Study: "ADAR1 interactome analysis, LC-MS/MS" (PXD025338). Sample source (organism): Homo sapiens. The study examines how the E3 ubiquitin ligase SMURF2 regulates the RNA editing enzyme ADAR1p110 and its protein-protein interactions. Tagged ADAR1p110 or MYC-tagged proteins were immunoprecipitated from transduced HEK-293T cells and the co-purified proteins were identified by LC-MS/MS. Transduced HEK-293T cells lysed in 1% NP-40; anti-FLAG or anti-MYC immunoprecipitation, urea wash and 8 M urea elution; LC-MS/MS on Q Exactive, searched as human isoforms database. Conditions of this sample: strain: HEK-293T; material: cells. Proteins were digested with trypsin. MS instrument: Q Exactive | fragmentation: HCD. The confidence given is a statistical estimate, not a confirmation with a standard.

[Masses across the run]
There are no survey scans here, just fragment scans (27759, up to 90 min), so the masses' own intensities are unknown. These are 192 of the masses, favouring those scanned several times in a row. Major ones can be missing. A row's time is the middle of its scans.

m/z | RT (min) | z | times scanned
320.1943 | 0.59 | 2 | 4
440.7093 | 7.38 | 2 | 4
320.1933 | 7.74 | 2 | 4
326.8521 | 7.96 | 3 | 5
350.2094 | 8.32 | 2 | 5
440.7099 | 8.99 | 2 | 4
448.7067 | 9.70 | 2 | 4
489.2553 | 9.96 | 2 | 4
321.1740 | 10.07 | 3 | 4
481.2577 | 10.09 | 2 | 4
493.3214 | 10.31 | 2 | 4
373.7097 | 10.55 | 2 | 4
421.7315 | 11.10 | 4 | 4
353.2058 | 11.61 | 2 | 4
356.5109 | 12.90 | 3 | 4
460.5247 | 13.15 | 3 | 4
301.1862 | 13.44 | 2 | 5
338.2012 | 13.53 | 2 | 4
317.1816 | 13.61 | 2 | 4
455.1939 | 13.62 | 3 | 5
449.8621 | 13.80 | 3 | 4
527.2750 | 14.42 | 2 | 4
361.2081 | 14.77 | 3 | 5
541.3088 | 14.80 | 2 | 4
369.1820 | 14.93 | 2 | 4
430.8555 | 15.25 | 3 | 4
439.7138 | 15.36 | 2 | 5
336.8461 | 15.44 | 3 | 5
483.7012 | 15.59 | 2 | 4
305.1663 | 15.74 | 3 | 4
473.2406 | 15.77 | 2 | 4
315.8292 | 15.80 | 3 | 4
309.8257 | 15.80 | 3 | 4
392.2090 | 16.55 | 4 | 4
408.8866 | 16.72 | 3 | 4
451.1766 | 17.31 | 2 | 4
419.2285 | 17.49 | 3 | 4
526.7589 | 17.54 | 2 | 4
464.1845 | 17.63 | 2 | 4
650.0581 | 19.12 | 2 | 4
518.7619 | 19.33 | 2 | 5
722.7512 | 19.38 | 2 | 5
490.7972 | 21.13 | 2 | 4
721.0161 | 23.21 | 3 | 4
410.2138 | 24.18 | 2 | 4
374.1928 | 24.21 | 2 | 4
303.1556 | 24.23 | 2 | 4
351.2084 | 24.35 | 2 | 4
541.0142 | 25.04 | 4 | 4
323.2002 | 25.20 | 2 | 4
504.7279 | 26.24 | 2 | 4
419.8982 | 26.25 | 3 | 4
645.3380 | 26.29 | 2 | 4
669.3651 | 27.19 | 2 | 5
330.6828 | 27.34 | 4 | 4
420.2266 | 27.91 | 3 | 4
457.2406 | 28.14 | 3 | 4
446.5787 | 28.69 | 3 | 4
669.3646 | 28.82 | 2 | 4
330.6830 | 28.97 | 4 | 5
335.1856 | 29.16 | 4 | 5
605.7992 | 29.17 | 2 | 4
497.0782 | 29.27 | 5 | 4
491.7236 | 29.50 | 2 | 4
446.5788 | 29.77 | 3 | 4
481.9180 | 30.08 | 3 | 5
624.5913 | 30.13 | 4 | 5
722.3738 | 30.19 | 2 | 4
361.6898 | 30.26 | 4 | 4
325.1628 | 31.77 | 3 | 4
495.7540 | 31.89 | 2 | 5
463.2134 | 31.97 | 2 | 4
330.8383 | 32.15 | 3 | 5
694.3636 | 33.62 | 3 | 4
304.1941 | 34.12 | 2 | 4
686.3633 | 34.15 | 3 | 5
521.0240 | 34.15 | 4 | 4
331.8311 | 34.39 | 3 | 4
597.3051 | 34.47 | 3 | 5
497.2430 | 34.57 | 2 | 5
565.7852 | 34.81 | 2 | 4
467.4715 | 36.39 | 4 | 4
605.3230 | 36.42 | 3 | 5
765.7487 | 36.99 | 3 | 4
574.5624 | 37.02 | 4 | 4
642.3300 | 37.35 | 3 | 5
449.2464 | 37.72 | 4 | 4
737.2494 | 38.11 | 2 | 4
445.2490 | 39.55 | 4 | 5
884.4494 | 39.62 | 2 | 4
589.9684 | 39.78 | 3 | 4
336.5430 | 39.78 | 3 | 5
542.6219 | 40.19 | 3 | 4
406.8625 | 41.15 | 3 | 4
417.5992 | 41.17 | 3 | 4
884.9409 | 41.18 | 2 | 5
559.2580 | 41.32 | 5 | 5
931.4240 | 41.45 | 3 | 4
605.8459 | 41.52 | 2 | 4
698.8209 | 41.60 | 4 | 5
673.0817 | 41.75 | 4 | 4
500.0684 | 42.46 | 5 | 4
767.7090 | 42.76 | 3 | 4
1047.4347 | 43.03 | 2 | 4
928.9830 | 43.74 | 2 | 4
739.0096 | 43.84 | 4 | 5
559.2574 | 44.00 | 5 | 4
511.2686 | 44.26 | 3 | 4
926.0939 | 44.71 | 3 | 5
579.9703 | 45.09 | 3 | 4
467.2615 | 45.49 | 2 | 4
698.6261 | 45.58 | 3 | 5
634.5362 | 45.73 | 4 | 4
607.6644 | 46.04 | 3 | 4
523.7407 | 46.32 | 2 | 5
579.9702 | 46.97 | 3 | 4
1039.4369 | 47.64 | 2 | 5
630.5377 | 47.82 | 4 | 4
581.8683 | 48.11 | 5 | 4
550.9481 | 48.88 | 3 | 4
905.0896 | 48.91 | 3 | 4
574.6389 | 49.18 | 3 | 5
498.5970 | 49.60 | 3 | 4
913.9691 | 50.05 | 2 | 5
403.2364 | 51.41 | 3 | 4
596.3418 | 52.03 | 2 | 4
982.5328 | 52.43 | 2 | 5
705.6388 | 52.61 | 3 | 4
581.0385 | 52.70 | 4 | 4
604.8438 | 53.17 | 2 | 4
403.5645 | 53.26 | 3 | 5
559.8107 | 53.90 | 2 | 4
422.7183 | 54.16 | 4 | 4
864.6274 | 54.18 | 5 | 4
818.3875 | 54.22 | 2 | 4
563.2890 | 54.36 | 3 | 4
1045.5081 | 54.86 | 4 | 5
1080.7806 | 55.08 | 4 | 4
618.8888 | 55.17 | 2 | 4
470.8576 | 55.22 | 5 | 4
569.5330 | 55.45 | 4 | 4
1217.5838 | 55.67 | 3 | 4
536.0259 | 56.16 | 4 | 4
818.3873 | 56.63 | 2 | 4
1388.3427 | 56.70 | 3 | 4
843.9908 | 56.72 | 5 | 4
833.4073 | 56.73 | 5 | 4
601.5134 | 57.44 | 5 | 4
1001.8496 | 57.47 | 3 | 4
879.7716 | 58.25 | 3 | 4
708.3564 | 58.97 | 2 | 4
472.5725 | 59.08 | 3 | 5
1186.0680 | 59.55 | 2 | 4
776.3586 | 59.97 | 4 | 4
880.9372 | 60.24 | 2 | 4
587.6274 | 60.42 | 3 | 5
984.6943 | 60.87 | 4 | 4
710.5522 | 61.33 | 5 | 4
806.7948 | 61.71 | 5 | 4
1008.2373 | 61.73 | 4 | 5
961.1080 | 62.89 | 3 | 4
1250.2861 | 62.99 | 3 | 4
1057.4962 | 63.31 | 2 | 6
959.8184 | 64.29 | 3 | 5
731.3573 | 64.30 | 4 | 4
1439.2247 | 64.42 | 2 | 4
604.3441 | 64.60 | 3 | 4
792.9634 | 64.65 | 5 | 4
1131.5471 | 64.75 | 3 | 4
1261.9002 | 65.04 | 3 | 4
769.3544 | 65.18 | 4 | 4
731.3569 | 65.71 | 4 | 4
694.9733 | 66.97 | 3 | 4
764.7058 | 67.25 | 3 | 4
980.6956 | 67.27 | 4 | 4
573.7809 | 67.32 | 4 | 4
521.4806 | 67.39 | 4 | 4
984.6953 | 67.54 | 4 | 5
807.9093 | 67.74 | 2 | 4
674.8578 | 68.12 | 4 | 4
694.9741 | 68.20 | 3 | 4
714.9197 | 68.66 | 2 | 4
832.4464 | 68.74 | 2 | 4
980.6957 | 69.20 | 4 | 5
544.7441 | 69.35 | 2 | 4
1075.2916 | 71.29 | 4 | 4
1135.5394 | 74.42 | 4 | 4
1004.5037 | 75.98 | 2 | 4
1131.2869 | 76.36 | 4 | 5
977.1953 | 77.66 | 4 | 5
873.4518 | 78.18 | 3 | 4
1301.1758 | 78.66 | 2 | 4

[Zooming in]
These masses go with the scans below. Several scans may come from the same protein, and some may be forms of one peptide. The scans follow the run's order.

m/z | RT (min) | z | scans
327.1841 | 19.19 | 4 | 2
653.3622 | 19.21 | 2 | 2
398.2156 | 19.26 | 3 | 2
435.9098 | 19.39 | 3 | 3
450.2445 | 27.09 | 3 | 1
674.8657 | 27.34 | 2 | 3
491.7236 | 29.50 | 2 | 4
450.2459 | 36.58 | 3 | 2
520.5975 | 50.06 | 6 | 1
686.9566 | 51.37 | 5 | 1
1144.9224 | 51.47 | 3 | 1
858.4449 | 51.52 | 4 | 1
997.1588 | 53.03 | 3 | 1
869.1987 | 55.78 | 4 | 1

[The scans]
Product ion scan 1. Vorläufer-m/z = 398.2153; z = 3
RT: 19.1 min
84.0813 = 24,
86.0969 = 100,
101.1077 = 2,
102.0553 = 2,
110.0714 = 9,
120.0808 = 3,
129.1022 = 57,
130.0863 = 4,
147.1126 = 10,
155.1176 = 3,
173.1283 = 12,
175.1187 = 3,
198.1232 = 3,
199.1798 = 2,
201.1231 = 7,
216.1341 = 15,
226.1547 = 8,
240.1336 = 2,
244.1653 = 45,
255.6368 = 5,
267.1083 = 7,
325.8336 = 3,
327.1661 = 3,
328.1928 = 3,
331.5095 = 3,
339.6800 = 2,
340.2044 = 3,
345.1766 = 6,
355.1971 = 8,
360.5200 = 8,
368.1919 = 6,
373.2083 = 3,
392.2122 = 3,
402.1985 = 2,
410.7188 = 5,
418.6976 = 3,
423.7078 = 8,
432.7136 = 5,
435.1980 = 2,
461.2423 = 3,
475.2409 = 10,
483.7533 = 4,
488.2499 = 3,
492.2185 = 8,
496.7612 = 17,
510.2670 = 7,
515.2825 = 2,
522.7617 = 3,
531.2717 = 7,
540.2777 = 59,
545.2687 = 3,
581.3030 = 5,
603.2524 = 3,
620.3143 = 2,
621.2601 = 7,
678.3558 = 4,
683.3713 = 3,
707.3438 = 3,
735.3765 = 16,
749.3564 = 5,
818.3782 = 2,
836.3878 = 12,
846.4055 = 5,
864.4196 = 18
Marked peaks: 147.1126 is y1, 244.1653 is y2, 373.2083 is y3, 510.2670 is y4, 255.6368 is y4²⁺, 581.3030 is y5, 678.3558 is y6, 339.6800 is y6²⁺, 735.3765 is y7, 368.1919 is y7²⁺, 864.4196 is y8, 432.7136 is y8²⁺, 496.7612 is y9²⁺, 331.5095 is y9³⁺, 540.2777 is y10²⁺, 360.5200 is y10³⁺, 201.1231 is b2, 515.2825 is b5, 683.3713 is b7, 410.7188 is b8²⁺, 475.2409 is b9²⁺, 129.1022 is y1-H2O, 130.0863 is y1-NH3, 226.1547 is y2-H2O, 355.1971 is y3-H2O, 846.4055 is y8-H2O, 423.7078 is y8-H2O²⁺, 488.2499 is y9-NH3²⁺, 531.2717 is y10-H2O²⁺, 173.1283 is a2, 392.2122 is p-H2O³⁺, 198.1232 is internal-SK-H2O, 216.1341 is internal-SK, 267.1083 is internal-HE, 327.1661 is internal-SKE-H2O, 345.1766 is internal-SKE, 402.1985 is internal-SKEG, 435.1980 is internal-PAHE, 84.0813 is imm. K-NH3, 86.0969 is imm. L/I, 101.1077 is imm. K, 102.0553 is imm. E, 110.0714 is imm. H
Possible sequences: {"LSKEGPAHEPK": "confident"}
Source protein: Double-stranded RNA-specific adenosine deaminase (ADAR, P55265)

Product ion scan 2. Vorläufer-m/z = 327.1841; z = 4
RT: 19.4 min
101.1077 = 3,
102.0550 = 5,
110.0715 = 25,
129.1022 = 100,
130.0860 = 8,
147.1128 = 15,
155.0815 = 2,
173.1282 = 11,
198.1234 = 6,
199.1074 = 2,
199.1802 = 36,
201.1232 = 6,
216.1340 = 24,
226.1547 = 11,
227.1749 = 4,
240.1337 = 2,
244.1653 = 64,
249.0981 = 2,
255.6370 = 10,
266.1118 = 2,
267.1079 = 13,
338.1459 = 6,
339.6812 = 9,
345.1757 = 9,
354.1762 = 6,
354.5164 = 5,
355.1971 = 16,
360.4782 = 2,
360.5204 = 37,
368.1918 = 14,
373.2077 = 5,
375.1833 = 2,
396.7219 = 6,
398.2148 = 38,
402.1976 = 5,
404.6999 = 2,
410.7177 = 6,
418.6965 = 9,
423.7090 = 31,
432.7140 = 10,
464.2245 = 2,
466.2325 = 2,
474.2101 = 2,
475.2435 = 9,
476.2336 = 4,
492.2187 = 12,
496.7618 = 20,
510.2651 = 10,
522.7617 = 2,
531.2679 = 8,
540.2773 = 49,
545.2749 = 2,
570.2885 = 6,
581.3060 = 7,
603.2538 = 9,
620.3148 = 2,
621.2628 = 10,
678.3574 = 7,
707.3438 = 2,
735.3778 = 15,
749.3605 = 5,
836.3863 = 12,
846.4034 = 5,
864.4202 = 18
Relative to scan 1, this peptide measures about 113.08 Da heavier. Shared peaks include that scan's y6²⁺, y7, y7²⁺, y8, y8²⁺, y9²⁺, y10²⁺ and y10³⁺.
Marked peaks: 147.1128 is y1, 244.1653 is y2, 373.2077 is y3, 510.2651 is y4, 255.6370 is y4²⁺, 581.3060 is y5, 678.3574 is y6, 339.6812 is y6²⁺, 735.3778 is y7, 368.1918 is y7²⁺, 864.4202 is y8, 432.7140 is y8²⁺, 496.7618 is y9²⁺, 540.2773 is y10²⁺, 360.5204 is y10³⁺, 398.2148 is y11³⁺, 227.1749 is b2, 129.1022 is y1-H2O, 130.0860 is y1-NH3, 226.1547 is y2-H2O, 355.1971 is y3-H2O, 846.4034 is y8-H2O, 423.7090 is y8-H2O²⁺, 531.2679 is y10-H2O²⁺, 199.1802 is a2, 155.0815 is internal-GP, 173.1282 is internal-LS-CO, 198.1234 is internal-SK-H2O, 201.1232 is internal-LS, 216.1340 is internal-SK, 249.0981 is internal-HE-H2O, 267.1079 is internal-HE, 338.1459 is internal-AHE, 345.1757 is internal-SKE, 402.1976 is internal-SKEG, 101.1077 is imm. K, 102.0550 is imm. E, 110.0715 is imm. H
Possible sequences: {"LLSKEGPAHEPK": "confident"}
Source protein: Double-stranded RNA-specific adenosine deaminase (ADAR, P55265)

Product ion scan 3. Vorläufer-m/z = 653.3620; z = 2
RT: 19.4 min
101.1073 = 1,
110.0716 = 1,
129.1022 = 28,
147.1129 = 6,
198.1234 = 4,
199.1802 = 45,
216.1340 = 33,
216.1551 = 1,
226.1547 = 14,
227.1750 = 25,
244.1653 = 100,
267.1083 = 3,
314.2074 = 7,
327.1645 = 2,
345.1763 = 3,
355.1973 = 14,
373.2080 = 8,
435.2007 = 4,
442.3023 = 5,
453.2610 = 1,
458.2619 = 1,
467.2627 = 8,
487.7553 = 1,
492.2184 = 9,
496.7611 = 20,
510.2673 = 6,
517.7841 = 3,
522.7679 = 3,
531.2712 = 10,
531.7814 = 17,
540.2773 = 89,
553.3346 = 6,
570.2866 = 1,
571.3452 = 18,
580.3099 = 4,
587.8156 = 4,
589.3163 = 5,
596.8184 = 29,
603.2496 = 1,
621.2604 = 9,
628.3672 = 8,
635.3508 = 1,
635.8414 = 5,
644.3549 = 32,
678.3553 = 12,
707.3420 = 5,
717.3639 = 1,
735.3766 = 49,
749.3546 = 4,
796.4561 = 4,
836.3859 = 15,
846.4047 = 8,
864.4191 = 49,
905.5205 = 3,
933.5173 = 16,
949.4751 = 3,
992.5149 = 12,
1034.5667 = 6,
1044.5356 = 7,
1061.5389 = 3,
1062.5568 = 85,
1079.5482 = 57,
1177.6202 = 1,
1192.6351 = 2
The same neutral mass as scan 2, at another charge and at about the same time. Shared peaks include scan 2's y2, y3, y4, y6, y7, y8, y9²⁺ and y10²⁺.
Marked peaks: 147.1129 is y1, 244.1653 is y2, 373.2080 is y3, 510.2673 is y4, 678.3553 is y6, 735.3766 is y7, 864.4191 is y8, 992.5149 is y9, 496.7611 is y9²⁺, 1079.5482 is y10, 540.2773 is y10²⁺, 1192.6351 is y11, 596.8184 is y11²⁺, 227.1750 is b2, 314.2074 is b3, 442.3023 is b4, 571.3452 is b5, 628.3672 is b6, 796.4561 is b8, 933.5173 is b9, 467.2627 is b9²⁺, 1062.5568 is b10, 531.7814 is b10²⁺, 580.3099 is b11²⁺, 129.1022 is y1-H2O, 226.1547 is y2-H2O, 355.1973 is y3-H2O, 717.3639 is y7-H2O, 846.4047 is y8-H2O, 487.7553 is y9-H2O²⁺, 1061.5389 is y10-H2O, 531.2712 is y10-H2O²⁺, 587.8156 is y11-H2O²⁺, 553.3346 is b5-H2O, 199.1802 is a2, 905.5205 is a9, 1034.5667 is a10, 644.3549 is p-H2O²⁺, 198.1234 is internal-SK-H2O, 216.1340 is internal-SK, 267.1083 is internal-HE, 327.1645 is internal-SKE-H2O, 345.1763 is internal-SKE, 435.2007 is internal-PAHE, 458.2619 is internal-LSKE, 101.1073 is imm. K, 110.0716 is imm. H
Possible sequences: {"LLSKEGPAHEPK": "confident"}
Source protein: Double-stranded RNA-specific adenosine deaminase (ADAR, P55265)

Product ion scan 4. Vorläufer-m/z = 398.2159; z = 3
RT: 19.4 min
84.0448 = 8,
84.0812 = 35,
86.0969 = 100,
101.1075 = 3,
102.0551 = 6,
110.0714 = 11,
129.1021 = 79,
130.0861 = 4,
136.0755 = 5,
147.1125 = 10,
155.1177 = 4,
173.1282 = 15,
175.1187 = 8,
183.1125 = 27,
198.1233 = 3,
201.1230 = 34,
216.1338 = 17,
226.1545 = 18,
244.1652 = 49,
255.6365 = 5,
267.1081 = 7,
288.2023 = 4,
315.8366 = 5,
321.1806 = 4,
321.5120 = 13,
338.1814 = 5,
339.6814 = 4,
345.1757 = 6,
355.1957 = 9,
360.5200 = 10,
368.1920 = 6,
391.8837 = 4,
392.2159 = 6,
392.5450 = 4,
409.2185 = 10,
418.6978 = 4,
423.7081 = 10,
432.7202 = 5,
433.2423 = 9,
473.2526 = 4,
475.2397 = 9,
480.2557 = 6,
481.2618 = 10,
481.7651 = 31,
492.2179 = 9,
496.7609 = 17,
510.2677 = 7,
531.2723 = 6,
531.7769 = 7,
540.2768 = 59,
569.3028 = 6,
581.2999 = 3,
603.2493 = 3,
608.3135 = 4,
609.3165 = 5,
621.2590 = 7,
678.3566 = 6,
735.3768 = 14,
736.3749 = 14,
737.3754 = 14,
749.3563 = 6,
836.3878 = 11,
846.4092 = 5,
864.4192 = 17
Same precursor as scan 1 and at about the same time. The peaks in common include scan 1's y6, y6²⁺, y7, y7²⁺, y8, y9²⁺, y10²⁺ and y10³⁺.
Marked peaks: 147.1125 is y1, 244.1652 is y2, 510.2677 is y4, 255.6365 is y4²⁺, 581.2999 is y5, 678.3566 is y6, 339.6814 is y6²⁺, 735.3768 is y7, 368.1920 is y7²⁺, 864.4192 is y8, 496.7609 is y9²⁺, 540.2768 is y10²⁺, 360.5200 is y10³⁺, 201.1230 is b2, 475.2397 is b9²⁺, 129.1021 is y1-H2O, 130.0861 is y1-NH3, 226.1545 is y2-H2O, 355.1957 is y3-H2O, 846.4092 is y8-H2O, 423.7081 is y8-H2O²⁺, 531.2723 is y10-H2O²⁺, 183.1125 is b2-H2O, 173.1282 is a2, 198.1233 is internal-SK-H2O, 216.1338 is internal-SK, 267.1081 is internal-HE, 345.1757 is internal-SKE, 84.0448 is imm. E-H2O, 84.0812 is imm. K-NH3, 86.0969 is imm. L/I, 101.1075 is imm. K, 102.0551 is imm. E, 110.0714 is imm. H, 531.7769 is y10-H2O²⁺ isotope
Possible sequences: {"LSKEGPAHEPK": "confident"}
Source protein: Double-stranded RNA-specific adenosine deaminase (ADAR, P55265)

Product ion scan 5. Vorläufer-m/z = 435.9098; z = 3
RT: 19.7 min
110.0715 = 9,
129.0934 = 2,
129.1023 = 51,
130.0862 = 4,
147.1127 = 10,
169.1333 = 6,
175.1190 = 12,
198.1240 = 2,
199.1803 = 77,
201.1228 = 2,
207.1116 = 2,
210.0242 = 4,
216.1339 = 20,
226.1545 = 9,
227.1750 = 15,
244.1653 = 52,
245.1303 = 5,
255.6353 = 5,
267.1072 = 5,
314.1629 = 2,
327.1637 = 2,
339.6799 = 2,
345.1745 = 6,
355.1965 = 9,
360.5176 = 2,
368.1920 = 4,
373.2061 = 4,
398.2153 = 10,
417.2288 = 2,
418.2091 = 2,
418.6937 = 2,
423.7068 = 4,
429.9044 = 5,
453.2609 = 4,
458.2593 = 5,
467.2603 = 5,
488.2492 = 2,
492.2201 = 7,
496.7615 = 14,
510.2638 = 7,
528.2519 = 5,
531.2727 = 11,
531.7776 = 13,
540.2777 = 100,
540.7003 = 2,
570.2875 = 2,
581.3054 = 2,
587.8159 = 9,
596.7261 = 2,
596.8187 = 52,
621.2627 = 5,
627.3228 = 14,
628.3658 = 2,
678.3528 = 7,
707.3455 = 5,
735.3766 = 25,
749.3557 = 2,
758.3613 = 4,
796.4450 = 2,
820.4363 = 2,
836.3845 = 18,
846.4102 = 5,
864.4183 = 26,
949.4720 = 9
Same neutral mass as scan 2, at another charge and at about the same time. The peaks in common include that scan's y6²⁺, y7, y7²⁺, y8, y9²⁺, y10²⁺, y10³⁺ and y11³⁺.
Marked peaks: 147.1127 is y1, 244.1653 is y2, 373.2061 is y3, 510.2638 is y4, 255.6353 is y4²⁺, 581.3054 is y5, 678.3528 is y6, 339.6799 is y6²⁺, 735.3766 is y7, 368.1920 is y7²⁺, 864.4183 is y8, 496.7615 is y9²⁺, 540.2777 is y10²⁺, 360.5176 is y10³⁺, 596.8187 is y11²⁺, 398.2153 is y11³⁺, 227.1750 is b2, 628.3658 is b6, 796.4450 is b8, 467.2603 is b9²⁺, 531.7776 is b10²⁺, 129.1023 is y1-H2O, 130.0862 is y1-NH3, 226.1545 is y2-H2O, 355.1965 is y3-H2O, 846.4102 is y8-H2O, 423.7068 is y8-H2O²⁺, 488.2492 is y9-NH3²⁺, 531.2727 is y10-H2O²⁺, 587.8159 is y11-H2O²⁺, 458.2593 is b9-H2O²⁺, 199.1803 is a2, 429.9044 is p-H2O³⁺, 198.1240 is internal-SK-H2O, 201.1228 is internal-LS, 216.1339 is internal-SK, 267.1072 is internal-HE, 327.1637 is internal-SKE-H2O, 345.1745 is internal-SKE, 110.0715 is imm. H
Possible sequences: {"LLSKEGPAHEPK": "confident"}
Source protein: Double-stranded RNA-specific adenosine deaminase (ADAR, P55265)

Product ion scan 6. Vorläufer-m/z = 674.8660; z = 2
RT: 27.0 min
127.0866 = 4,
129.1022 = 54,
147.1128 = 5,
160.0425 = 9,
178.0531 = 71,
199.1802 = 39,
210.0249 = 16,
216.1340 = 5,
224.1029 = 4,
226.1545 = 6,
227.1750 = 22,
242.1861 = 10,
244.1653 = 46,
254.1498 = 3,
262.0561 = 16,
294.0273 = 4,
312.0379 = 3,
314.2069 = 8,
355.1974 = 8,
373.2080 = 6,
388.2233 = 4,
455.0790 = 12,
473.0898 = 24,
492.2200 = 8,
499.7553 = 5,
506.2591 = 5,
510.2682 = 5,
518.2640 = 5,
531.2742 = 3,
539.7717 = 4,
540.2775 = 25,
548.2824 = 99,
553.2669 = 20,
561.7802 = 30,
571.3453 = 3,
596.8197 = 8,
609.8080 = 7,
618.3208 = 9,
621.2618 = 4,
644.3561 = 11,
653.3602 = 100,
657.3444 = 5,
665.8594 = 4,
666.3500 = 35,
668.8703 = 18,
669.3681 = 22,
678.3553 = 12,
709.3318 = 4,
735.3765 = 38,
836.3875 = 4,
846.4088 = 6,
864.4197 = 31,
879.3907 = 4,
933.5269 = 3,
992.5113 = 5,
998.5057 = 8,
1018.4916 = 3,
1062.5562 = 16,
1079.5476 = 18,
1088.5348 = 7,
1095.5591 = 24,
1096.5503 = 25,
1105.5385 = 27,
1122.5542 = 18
Compared with scan 3, this peptide measures about 43.01 Da heavier. Shared peaks include scan 3's b3, y1, y2, y3, y4, y6, y7 and y8. Moved by the same mass, divided by the ion's charge: scan 3's y9²⁺ to 518.2640, y10 to 1122.5542, y10²⁺ to 561.7802, y11²⁺ to 618.3208.
Marked peaks: 147.1128 is y1, 244.1653 is y2, 373.2080 is y3, 510.2682 is y4, 678.3553 is y6, 735.3765 is y7, 864.4197 is y8, 518.2640 is y9²⁺, 1122.5542 is y10, 561.7802 is y10²⁺, 618.3208 is y11²⁺, 227.1750 is b2, 314.2069 is b3, 129.1022 is y1-H2O, 226.1545 is y2-H2O, 355.1974 is y3-H2O, 846.4088 is y8-H2O, 1018.4916 is y9-NH3, 553.2669 is y10-NH3²⁺, 609.8080 is y11-NH3²⁺, 653.3602 is b6-H2O, 1088.5348 is b10-NH3, 199.1802 is a2, 665.8594 is p-H2O²⁺, 666.3500 is p-NH3²⁺
Possible sequences: {"LLSK(carb)EGPAHEPK": "probable"}
Source protein: Double-stranded RNA-specific adenosine deaminase (ADAR, P55265)

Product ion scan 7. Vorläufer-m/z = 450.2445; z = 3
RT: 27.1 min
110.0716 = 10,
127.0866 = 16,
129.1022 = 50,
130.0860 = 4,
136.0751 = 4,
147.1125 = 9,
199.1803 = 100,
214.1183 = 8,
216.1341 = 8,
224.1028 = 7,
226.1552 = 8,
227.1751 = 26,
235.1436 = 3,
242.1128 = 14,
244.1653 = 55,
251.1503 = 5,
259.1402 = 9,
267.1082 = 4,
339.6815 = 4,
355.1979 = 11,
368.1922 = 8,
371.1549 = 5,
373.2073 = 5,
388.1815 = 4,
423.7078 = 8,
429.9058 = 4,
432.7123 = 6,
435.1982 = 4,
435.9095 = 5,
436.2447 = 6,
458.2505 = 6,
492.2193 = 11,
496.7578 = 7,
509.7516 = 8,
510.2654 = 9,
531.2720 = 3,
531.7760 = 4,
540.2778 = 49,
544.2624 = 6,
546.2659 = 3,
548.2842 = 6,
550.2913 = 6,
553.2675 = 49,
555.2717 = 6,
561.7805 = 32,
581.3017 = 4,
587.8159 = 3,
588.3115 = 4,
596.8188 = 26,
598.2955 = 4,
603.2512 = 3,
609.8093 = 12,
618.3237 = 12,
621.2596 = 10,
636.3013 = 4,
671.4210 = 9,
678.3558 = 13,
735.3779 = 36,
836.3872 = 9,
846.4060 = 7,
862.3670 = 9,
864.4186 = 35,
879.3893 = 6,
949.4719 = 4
The same neutral mass as scan 6, in a different charge state and at about the same time. The peaks in common include scan 6's y2, y3, y4, y6, y7, y8, y10²⁺ and y11²⁺.
Marked peaks: 147.1125 is y1, 244.1653 is y2, 373.2073 is y3, 510.2654 is y4, 581.3017 is y5, 678.3558 is y6, 339.6815 is y6²⁺, 735.3779 is y7, 368.1922 is y7²⁺, 864.4186 is y8, 432.7123 is y8²⁺, 561.7805 is y10²⁺, 618.3237 is y11²⁺, 227.1751 is b2, 129.1022 is y1-H2O, 130.0860 is y1-NH3, 226.1552 is y2-H2O, 355.1979 is y3-H2O, 846.4060 is y8-H2O, 423.7078 is y8-H2O²⁺, 509.7516 is y9-NH3²⁺, 553.2675 is y10-NH3²⁺, 609.8093 is y11-NH3²⁺, 199.1803 is a2, 259.1402 is internal-SK(carb), 267.1082 is internal-HE, 388.1815 is internal-SK(carb)E, 435.1982 is internal-PAHE, 110.0716 is imm. H
Possible sequences: {"LLSK(carb)EGPAHEPK": "possible", "(carb)-LLSKEGPAHEPK": "unlikely"}
Localization is not certain.
Source protein: Double-stranded RNA-specific adenosine deaminase (ADAR, P55265)

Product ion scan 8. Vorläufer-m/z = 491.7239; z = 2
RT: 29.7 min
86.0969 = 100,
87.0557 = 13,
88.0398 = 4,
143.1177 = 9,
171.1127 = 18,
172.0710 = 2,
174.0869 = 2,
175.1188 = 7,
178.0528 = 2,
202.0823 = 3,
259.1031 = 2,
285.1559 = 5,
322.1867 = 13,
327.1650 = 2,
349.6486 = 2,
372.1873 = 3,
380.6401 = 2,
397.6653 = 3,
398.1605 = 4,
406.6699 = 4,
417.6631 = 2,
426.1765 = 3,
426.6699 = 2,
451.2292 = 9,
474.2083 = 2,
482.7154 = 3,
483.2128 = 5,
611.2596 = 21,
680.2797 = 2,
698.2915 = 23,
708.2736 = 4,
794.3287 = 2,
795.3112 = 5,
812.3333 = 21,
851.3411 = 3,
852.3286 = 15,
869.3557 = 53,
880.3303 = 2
Marked peaks: 175.1188 is y1, 322.1867 is y2, 451.2292 is y3, 611.2596 is y4, 698.2915 is y5, 349.6486 is y5²⁺, 812.3333 is y6, 406.6699 is y6²⁺, 869.3557 is y7, 171.1127 is b2, 285.1559 is b3, 372.1873 is b4, 680.2797 is y5-H2O, 794.3287 is y6-H2O, 795.3112 is y6-NH3, 397.6653 is y6-H2O²⁺, 398.1605 is y6-NH3²⁺, 851.3411 is y7-H2O, 852.3286 is y7-NH3, 426.1765 is y7-H2O²⁺, 426.6699 is y7-NH3²⁺, 143.1177 is a2, 482.7154 is p-H2O²⁺, 483.2128 is p-NH3²⁺, 172.0710 is internal-GN, 174.0869 is internal-NS-CO, 202.0823 is internal-NS, 259.1031 is internal-GNS, 86.0969 is imm. L/I, 87.0557 is imm. N
Possible sequences: {"LGNSC(cam)EFR": "confident"}
Source protein: Double-stranded RNA-specific adenosine deaminase (ADAR, P55265)

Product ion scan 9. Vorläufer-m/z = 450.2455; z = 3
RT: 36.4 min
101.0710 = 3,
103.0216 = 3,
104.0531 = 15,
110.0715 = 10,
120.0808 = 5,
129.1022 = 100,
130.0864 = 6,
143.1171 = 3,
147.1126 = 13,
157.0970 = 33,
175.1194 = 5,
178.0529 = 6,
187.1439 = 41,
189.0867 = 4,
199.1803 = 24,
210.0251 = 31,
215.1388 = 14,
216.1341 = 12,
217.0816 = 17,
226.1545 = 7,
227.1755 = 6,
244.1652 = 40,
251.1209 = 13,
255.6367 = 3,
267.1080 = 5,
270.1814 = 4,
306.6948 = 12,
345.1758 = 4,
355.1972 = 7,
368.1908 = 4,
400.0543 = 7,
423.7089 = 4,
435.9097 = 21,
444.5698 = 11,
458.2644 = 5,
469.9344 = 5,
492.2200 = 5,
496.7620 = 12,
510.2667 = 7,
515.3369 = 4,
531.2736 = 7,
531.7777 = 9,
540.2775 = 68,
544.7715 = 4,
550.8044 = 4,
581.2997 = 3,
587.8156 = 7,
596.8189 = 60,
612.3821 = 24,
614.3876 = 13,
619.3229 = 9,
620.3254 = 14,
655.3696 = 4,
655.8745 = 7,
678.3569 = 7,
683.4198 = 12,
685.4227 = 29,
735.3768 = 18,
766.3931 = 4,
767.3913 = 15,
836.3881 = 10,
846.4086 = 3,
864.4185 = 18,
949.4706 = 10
Same neutral mass as scan 6, in a different charge state, but 9 min later. A modification may sit on another residue here, which would move the fragments between the two sites. The peaks in common include that scan's y1, y2, y4, y6, y7 and y8.
Marked peaks: 147.1126 is y1, 244.1652 is y2, 510.2667 is y4, 255.6367 is y4²⁺, 581.2997 is y5, 678.3569 is y6, 735.3768 is y7, 368.1908 is y7²⁺, 864.4185 is y8, 496.7620 is y9²⁺, 540.2775 is y10²⁺, 596.8189 is y11²⁺, 157.0970 is b1, 270.1814 is b2, 130.0864 is y1-NH3, 226.1545 is y2-H2O, 355.1972 is y3-H2O, 846.4086 is y8-H2O, 423.7089 is y8-H2O²⁺, 531.2736 is y10-H2O²⁺, 587.8156 is y11-H2O²⁺, 544.7715 is b10-NH3²⁺, 129.1022 is a1, 444.5698 is p-NH3³⁺, 216.1341 is internal-SK, 267.1080 is internal-HE, 345.1758 is internal-SKE, 110.0715 is imm. H, 531.7777 is y10-H2O²⁺ isotope
Possible sequences: {"(carb)-LLSKEGPAHEPK": "probable"}
Source protein: Double-stranded RNA-specific adenosine deaminase (ADAR, P55265)

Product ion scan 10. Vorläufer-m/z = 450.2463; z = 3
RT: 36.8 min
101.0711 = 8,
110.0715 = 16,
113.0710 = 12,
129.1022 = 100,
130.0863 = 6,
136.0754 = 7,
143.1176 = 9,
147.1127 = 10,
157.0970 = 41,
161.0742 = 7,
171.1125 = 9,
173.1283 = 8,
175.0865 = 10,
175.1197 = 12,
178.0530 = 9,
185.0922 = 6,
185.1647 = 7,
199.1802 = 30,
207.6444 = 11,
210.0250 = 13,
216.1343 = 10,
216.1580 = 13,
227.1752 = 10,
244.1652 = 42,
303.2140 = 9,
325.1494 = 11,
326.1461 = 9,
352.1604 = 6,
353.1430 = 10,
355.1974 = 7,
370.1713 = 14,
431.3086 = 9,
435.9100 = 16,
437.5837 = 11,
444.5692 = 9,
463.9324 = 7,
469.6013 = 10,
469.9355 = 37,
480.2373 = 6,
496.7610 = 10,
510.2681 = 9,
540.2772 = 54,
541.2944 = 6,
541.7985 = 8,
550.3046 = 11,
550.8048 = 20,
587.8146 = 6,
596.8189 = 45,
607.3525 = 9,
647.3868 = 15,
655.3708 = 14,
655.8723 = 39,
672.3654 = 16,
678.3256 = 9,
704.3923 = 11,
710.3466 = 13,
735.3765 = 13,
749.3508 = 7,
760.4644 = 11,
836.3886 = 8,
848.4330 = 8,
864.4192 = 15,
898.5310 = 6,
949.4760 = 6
Same neutral mass as scan 6, at another charge, but 10 min later. A modification may sit on another residue here, which would move the fragments between the two sites. The peaks in common include that scan's y1, y2, y4, y7 and y8.
Marked peaks: 147.1127 is y1, 244.1652 is y2, 510.2681 is y4, 735.3765 is y7, 864.4192 is y8, 496.7610 is y9²⁺, 540.2772 is y10²⁺, 596.8189 is y11²⁺, 157.0970 is b1, 130.0863 is y1-NH3, 355.1974 is y3-H2O, 587.8146 is y11-H2O²⁺, 129.1022 is a1, 444.5692 is p-NH3³⁺, 216.1343 is internal-SK, 110.0715 is imm. H
Possible sequences: {"(carb)-LLSKEGPAHEPK": "probable"}
Source protein: Double-stranded RNA-specific adenosine deaminase (ADAR, P55265)

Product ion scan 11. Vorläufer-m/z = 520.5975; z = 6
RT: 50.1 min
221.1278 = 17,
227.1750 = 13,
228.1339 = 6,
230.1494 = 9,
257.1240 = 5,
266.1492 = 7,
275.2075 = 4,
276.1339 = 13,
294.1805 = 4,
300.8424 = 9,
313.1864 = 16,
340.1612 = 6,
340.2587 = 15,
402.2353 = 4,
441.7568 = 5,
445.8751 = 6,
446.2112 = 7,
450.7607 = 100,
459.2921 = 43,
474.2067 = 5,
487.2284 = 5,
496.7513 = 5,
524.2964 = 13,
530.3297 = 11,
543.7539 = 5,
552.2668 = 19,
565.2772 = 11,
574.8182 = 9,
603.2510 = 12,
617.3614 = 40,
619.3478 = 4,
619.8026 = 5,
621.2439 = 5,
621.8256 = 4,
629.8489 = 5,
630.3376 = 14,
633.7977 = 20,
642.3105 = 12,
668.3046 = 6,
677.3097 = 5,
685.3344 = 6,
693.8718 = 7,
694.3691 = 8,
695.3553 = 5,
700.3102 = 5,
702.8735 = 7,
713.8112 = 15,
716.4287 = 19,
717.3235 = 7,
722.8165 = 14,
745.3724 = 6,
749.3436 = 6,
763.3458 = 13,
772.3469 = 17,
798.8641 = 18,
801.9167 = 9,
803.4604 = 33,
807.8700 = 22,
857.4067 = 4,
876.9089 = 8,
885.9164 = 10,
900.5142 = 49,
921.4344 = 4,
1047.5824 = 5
Marked peaks: 275.2075 is y2, 459.2921 is y4, 230.1494 is y4²⁺, 530.3297 is y5, 617.3614 is y6, 716.4287 is y7, 803.4604 is y8, 402.2353 is y8²⁺, 900.5142 is y9, 450.7607 is y9²⁺, 300.8424 is y9³⁺, 1047.5824 is y10, 524.2964 is y10²⁺, 574.8182 is y11²⁺, 702.8735 is y14²⁺, 722.8165 is b12²⁺, 772.3469 is b13²⁺, 807.8700 is b14²⁺, 857.4067 is b15²⁺, 885.9164 is b16²⁺, 921.4344 is b17²⁺, 441.7568 is y9-H2O²⁺, 629.8489 is y12-H2O²⁺, 630.3376 is y12-NH3²⁺, 693.8718 is y14-H2O²⁺, 694.3691 is y14-NH3²⁺, 474.2067 is b5-H2O, 603.2510 is b6-H2O, 700.3102 is b7-H2O, 552.2668 is b10-H2O²⁺, 633.7977 is b11-H2O²⁺, 713.8112 is b12-H2O²⁺, 763.3458 is b13-H2O²⁺, 798.8641 is b14-H2O²⁺, 876.9089 is b16-H2O²⁺, 228.1339 is internal-AVG, 257.1240 is internal-GAQ, 276.1339 is internal-FQ, 313.1864 is internal-PSK
Possible sequences: {"EGPAHEPKFQYC(cam)VAVGAQTFPSVSAPSKK via the M+1 peak": "confident"}
Source protein: Double-stranded RNA-specific adenosine deaminase (ADAR, P55265)

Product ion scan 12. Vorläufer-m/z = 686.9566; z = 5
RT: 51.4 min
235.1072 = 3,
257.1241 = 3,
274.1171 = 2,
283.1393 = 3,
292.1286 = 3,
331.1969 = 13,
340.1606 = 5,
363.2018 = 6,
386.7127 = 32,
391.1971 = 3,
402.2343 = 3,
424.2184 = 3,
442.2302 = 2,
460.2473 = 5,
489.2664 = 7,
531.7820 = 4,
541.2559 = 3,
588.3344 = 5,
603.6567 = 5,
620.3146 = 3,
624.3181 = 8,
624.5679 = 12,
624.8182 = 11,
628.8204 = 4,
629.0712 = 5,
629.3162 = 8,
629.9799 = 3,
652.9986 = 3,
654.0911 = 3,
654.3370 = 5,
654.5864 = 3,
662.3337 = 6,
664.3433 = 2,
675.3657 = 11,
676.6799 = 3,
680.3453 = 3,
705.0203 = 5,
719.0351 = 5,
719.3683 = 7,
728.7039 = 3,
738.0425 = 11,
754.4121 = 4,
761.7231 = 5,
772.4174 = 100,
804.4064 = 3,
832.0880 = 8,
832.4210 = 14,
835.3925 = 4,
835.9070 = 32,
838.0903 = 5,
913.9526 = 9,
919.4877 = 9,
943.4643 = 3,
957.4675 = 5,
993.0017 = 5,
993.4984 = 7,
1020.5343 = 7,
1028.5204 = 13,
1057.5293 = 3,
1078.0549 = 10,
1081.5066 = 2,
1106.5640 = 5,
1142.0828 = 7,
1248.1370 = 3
Marked peaks: 331.1969 is y3, 402.2343 is y4, 489.2664 is y5, 588.3344 is y6, 675.3657 is y7, 772.4174 is y8, 386.7127 is y8²⁺, 919.4877 is y9, 460.2473 is y9²⁺, 1020.5343 is y10, 624.3181 is y29⁵⁺, 531.7820 is b10²⁺, 943.4643 is b16²⁺, 629.3162 is b16³⁺, 993.0017 is b17²⁺, 662.3337 is b17³⁺, 1028.5204 is b18²⁺, 1078.0549 is b19²⁺, 719.0351 is b19³⁺, 1106.5640 is b20²⁺, 738.0425 is b20³⁺, 1142.0828 is b21²⁺, 761.7231 is b21³⁺, 804.4064 is b22³⁺, 838.0903 is b23³⁺, 754.4121 is y8-H2O, 257.1241 is internal-GAQ, 292.1286 is internal-QY, 442.2302 is internal-PSVSA, 664.3433 is internal-PKFQY, 719.3683 is b19³⁺ isotope, 993.4984 is b17²⁺ isotope
Possible sequences: {"LLSKEGPAHEPKFQYC(cam)VAVGAQTFPSVSAPSK": "probable"}
Source protein: Double-stranded RNA-specific adenosine deaminase (ADAR, P55265)

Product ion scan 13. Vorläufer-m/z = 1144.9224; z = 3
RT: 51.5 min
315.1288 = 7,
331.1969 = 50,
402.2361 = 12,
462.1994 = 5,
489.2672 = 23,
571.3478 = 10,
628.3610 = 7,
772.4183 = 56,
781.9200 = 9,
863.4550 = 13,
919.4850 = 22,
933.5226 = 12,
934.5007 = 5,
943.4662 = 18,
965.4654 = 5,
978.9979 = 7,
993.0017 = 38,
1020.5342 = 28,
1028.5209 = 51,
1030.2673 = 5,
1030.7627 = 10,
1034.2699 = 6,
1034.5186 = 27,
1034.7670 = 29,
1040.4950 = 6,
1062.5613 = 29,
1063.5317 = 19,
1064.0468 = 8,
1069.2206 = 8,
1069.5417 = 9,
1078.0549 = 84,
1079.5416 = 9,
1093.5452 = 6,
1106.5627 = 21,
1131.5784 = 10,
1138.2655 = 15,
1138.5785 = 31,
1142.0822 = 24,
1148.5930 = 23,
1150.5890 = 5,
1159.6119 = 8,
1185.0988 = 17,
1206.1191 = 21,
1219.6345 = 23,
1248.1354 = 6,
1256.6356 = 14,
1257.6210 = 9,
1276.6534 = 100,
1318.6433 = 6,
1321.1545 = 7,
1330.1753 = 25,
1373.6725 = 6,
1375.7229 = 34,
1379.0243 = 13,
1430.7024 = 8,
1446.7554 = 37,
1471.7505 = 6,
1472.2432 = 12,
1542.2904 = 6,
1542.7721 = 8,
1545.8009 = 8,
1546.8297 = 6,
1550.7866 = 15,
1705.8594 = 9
Marked peaks: 331.1969 is y3, 402.2361 is y4, 489.2672 is y5, 772.4183 is y8, 919.4850 is y9, 1020.5342 is y10, 1148.5930 is y11, 1219.6345 is y12, 1276.6534 is y13, 1375.7229 is y14, 1446.7554 is y15, 1705.8594 is y17, 1185.0988 is y22²⁺, 1430.7024 is y27²⁺, 571.3478 is b5, 628.3610 is b6, 933.5226 is b9, 1062.5613 is b10, 1159.6119 is b11, 781.9200 is b14²⁺, 863.4550 is b15²⁺, 943.4662 is b16²⁺, 993.0017 is b17²⁺, 1028.5209 is b18²⁺, 1078.0549 is b19²⁺, 1106.5627 is b20²⁺, 1142.0822 is b21²⁺, 1206.1191 is b22²⁺, 1256.6356 is b23²⁺, 1330.1753 is b24²⁺, 1471.7505 is b27²⁺, 1550.7866 is b29²⁺, 1131.5784 is y11-NH3, 1063.5317 is y20-H2O²⁺, 1069.5417 is b19-NH3²⁺, 1248.1354 is b23-NH3²⁺, 1321.1545 is b24-H2O²⁺, 1542.2904 is b29-NH3²⁺, 1138.2655 is p-H2O³⁺, 1138.5785 is p-NH3³⁺, 1472.2432 is b27²⁺ isotope
Possible sequences: {"LLSKEGPAHEPKFQYC(cam)VAVGAQTFPSVSAPSK via the M+2 peak": "confident"}
Source protein: Double-stranded RNA-specific adenosine deaminase (ADAR, P55265)

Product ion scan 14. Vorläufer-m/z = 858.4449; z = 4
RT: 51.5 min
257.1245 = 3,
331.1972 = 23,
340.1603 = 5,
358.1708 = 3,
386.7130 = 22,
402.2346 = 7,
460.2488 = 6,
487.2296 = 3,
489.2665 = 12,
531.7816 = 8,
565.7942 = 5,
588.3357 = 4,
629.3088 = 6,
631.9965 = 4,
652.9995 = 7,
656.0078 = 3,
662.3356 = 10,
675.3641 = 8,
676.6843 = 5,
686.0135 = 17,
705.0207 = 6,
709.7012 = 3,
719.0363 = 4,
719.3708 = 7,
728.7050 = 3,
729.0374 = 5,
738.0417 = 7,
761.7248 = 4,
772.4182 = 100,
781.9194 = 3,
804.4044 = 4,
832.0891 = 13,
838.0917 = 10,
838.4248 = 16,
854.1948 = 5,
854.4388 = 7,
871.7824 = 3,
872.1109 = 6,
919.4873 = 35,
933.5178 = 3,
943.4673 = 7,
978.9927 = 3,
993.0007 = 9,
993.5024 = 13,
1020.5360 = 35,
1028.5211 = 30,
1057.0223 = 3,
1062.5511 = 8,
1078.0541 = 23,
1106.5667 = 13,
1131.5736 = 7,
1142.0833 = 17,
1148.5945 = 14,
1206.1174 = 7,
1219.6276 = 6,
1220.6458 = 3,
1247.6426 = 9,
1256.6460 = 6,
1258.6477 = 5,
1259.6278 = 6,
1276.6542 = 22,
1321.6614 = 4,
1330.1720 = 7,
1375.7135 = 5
Same neutral mass as scan 12, in a different charge state and at about the same time. The peaks in common include scan 12's y5, y6, y7, y8, y8²⁺, y9, y9²⁺ and y10.
Marked peaks: 331.1972 is y3, 402.2346 is y4, 489.2665 is y5, 588.3357 is y6, 675.3641 is y7, 772.4182 is y8, 386.7130 is y8²⁺, 919.4873 is y9, 460.2488 is y9²⁺, 1020.5360 is y10, 1148.5945 is y11, 1219.6276 is y12, 1276.6542 is y13, 1375.7135 is y14, 933.5178 is b9, 1062.5511 is b10, 531.7816 is b10²⁺, 781.9194 is b14²⁺, 943.4673 is b16²⁺, 629.3088 is b16³⁺, 993.0007 is b17²⁺, 662.3356 is b17³⁺, 1028.5211 is b18²⁺, 686.0135 is b18³⁺, 1078.0541 is b19²⁺, 719.0363 is b19³⁺, 1106.5667 is b20²⁺, 738.0417 is b20³⁺, 1142.0833 is b21²⁺, 761.7248 is b21³⁺, 1206.1174 is b22²⁺, 804.4044 is b22³⁺, 1256.6460 is b23²⁺, 838.0917 is b23³⁺, 1330.1720 is b24²⁺, 1131.5736 is y11-NH3, 565.7942 is y11-H2O²⁺, 1258.6477 is y13-H2O, 1259.6278 is y13-NH3, 854.4388 is b15-H2O²⁺, 1247.6426 is b23-H2O²⁺, 1321.6614 is b24-NH3²⁺, 257.1245 is internal-GAQ, 358.1708 is internal-GAQT, 719.3708 is b19³⁺ isotope, 838.4248 is b23³⁺ isotope, 993.5024 is b17²⁺ isotope
Possible sequences: {"LLSKEGPAHEPKFQYC(cam)VAVGAQTFPSVSAPSK": "confident"}
Source protein: Double-stranded RNA-specific adenosine deaminase (ADAR, P55265)

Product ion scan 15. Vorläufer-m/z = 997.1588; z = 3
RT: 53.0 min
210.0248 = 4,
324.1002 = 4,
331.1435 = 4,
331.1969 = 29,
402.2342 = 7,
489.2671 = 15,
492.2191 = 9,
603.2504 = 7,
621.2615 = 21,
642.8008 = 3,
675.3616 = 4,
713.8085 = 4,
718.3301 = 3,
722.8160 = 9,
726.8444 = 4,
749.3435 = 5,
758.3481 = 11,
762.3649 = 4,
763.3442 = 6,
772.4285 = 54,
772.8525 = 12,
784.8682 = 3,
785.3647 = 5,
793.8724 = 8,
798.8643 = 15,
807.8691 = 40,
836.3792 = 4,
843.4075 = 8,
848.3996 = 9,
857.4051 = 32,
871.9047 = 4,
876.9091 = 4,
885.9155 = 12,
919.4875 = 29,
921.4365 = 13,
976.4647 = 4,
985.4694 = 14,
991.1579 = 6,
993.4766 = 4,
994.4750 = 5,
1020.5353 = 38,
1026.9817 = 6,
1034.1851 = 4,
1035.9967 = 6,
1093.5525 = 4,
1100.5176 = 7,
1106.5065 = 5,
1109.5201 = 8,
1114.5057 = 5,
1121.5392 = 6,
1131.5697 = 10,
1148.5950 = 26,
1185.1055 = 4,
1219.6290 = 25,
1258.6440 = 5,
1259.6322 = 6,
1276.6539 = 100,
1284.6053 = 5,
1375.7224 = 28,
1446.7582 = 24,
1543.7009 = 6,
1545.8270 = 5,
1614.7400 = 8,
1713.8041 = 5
Relative to scan 12, the neutral mass is about 441.29 Da lighter. Recurring here: that scan's y3, y4, y5, y7, y9 and y10. Moved by the same mass, divided by the ion's charge: that scan's b16²⁺ to 722.8160 (b12²⁺ here), b18²⁺ to 807.8691 (b14²⁺ here), b19²⁺ to 857.4051 (b15²⁺ here), b20²⁺ to 885.9155 (b16²⁺ here), b21²⁺ to 921.4365 (b17²⁺ here).
Marked peaks: 331.1969 is y3, 402.2342 is y4, 489.2671 is y5, 675.3616 is y7, 919.4875 is y9, 1020.5353 is y10, 1148.5950 is y11, 1219.6290 is y12, 1276.6539 is y13, 1375.7224 is y14, 1446.7582 is y15, 1545.8270 is y16, 1185.1055 is y22²⁺, 492.2191 is b5, 621.2615 is b6, 993.4766 is b9, 1121.5392 is b10, 1284.6053 is b11, 642.8008 is b11²⁺, 722.8160 is b12²⁺, 1543.7009 is b13, 1614.7400 is b14, 807.8691 is b14²⁺, 1713.8041 is b15, 857.4051 is b15²⁺, 885.9155 is b16²⁺, 921.4365 is b17²⁺, 985.4694 is b18²⁺, 1035.9967 is b19²⁺, 1109.5201 is b20²⁺, 1131.5697 is y11-NH3, 1258.6440 is y13-H2O, 1259.6322 is y13-NH3, 603.2504 is b6-H2O, 713.8085 is b12-H2O²⁺, 763.3442 is b13-H2O²⁺, 798.8643 is b14-H2O²⁺, 848.3996 is b15-H2O²⁺, 876.9091 is b16-H2O²⁺, 1026.9817 is b19-H2O²⁺, 1100.5176 is b20-H2O²⁺, 991.1579 is p-H2O³⁺, 324.1002 is internal-YC(cam), 331.1435 is internal-C(cam)VA
Possible sequences: {"EGPAHEPKFQYC(cam)VAVGAQTFPSVSAPSK": "confident"}
Source protein: Double-stranded RNA-specific adenosine deaminase (ADAR, P55265)

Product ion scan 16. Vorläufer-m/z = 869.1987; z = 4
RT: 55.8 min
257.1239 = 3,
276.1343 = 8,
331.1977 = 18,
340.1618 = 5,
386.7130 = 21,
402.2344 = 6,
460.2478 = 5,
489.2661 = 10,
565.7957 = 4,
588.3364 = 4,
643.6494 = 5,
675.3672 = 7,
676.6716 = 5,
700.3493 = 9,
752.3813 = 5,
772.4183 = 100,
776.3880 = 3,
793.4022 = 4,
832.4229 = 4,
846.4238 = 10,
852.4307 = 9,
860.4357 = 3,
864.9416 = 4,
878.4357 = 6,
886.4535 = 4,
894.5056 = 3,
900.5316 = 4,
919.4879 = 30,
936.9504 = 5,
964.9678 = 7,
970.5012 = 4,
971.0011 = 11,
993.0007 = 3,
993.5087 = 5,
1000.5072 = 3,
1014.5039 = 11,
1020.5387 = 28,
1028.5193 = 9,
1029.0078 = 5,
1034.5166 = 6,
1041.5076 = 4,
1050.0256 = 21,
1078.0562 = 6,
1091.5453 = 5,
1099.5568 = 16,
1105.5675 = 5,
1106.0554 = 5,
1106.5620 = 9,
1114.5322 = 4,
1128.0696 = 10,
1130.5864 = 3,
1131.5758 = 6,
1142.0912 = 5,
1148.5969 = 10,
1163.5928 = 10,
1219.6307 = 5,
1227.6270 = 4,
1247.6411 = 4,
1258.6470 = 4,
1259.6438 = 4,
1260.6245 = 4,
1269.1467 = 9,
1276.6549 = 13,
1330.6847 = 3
Compared with scan 14, the neutral mass is about 43.02 Da heavier. The peaks in common include scan 14's y8, y8²⁺, y9, y9²⁺, y10, y11, y12 and y13. Moved by the same mass, divided by the ion's charge: scan 14's b10 to 1105.5675, b16²⁺ to 964.9678, b16³⁺ to 643.6494, b17²⁺ to 1014.5039, b17³⁺ to 676.6716.
Marked peaks: 331.1977 is y3, 402.2344 is y4, 489.2661 is y5, 588.3364 is y6, 675.3672 is y7, 772.4183 is y8, 386.7130 is y8²⁺, 919.4879 is y9, 460.2478 is y9²⁺, 1020.5387 is y10, 1148.5969 is y11, 1219.6307 is y12, 1276.6549 is y13, 1105.5675 is b10, 964.9678 is b16²⁺, 643.6494 is b16³⁺, 1014.5039 is b17²⁺, 676.6716 is b17³⁺, 1050.0256 is b18²⁺, 700.3493 is b18³⁺, 1099.5568 is b19²⁺, 1128.0696 is b20²⁺, 752.3813 is b20³⁺, 1163.5928 is b21²⁺, 1227.6270 is b22²⁺, 852.4307 is b23³⁺, 1130.5864 is y11-H2O, 1131.5758 is y11-NH3, 565.7957 is y11-H2O²⁺, 1258.6470 is y13-H2O, 1041.5076 is b18-NH3²⁺, 1269.1467 is b23-H2O²⁺, 864.9416 is p-NH3⁴⁺, 257.1239 is internal-GAQ, 276.1343 is internal-FQ, 1259.6438 is y13-H2O isotope
Possible sequences: {"LLSK(carb)EGPAHEPKFQYC(cam)VAVGAQTFPSVSAPSK": "possible", "(carb)-LLSKEGPAHEPKFQYC(cam)VAVGAQTFPSVSAPSK": "unlikely"}
Localization is not certain.
Source protein: Double-stranded RNA-specific adenosine deaminase (ADAR, P55265), if the peptide is right

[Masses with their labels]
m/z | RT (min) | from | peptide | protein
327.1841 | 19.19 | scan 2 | LLSKEGPAHEPK | ADAR
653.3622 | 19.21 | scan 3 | LLSKEGPAHEPK | ADAR
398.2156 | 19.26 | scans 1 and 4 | LSKEGPAHEPK | ADAR
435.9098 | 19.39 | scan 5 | LLSKEGPAHEPK | ADAR
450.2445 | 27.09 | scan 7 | LLSK(carb)EGPAHEPK (site uncertain) | ADAR
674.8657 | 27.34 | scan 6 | LLSK(carb)EGPAHEPK | ADAR
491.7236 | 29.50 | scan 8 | LGNSC(cam)EFR | ADAR
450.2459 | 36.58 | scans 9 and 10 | (carb)-LLSKEGPAHEPK | ADAR
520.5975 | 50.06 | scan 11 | EGPAHEPKFQYC(cam)VAVGAQTFPSVSAPSKK via the M+1 peak | ADAR
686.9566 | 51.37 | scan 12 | LLSKEGPAHEPKFQYC(cam)VAVGAQTFPSVSAPSK | ADAR
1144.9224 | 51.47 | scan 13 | LLSKEGPAHEPKFQYC(cam)VAVGAQTFPSVSAPSK via the M+2 peak | ADAR
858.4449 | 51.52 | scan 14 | LLSKEGPAHEPKFQYC(cam)VAVGAQTFPSVSAPSK | ADAR
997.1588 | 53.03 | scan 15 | EGPAHEPKFQYC(cam)VAVGAQTFPSVSAPSK | ADAR
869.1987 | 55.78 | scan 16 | LLSK(carb)EGPAHEPKFQYC(cam)VAVGAQTFPSVSAPSK (uncertain) | ADAR, if the peptide is right

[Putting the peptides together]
- Scans 1, 2, 3, 4, 5, 6, 7, 8, 9, 10, 11, 12, 13, 14 and 15: 6 peptides of Double-stranded RNA-specific adenosine deaminase (ADAR, P55265). These scans cover residues 626-666 of its 1226 residues. Scan 16 may belong here too.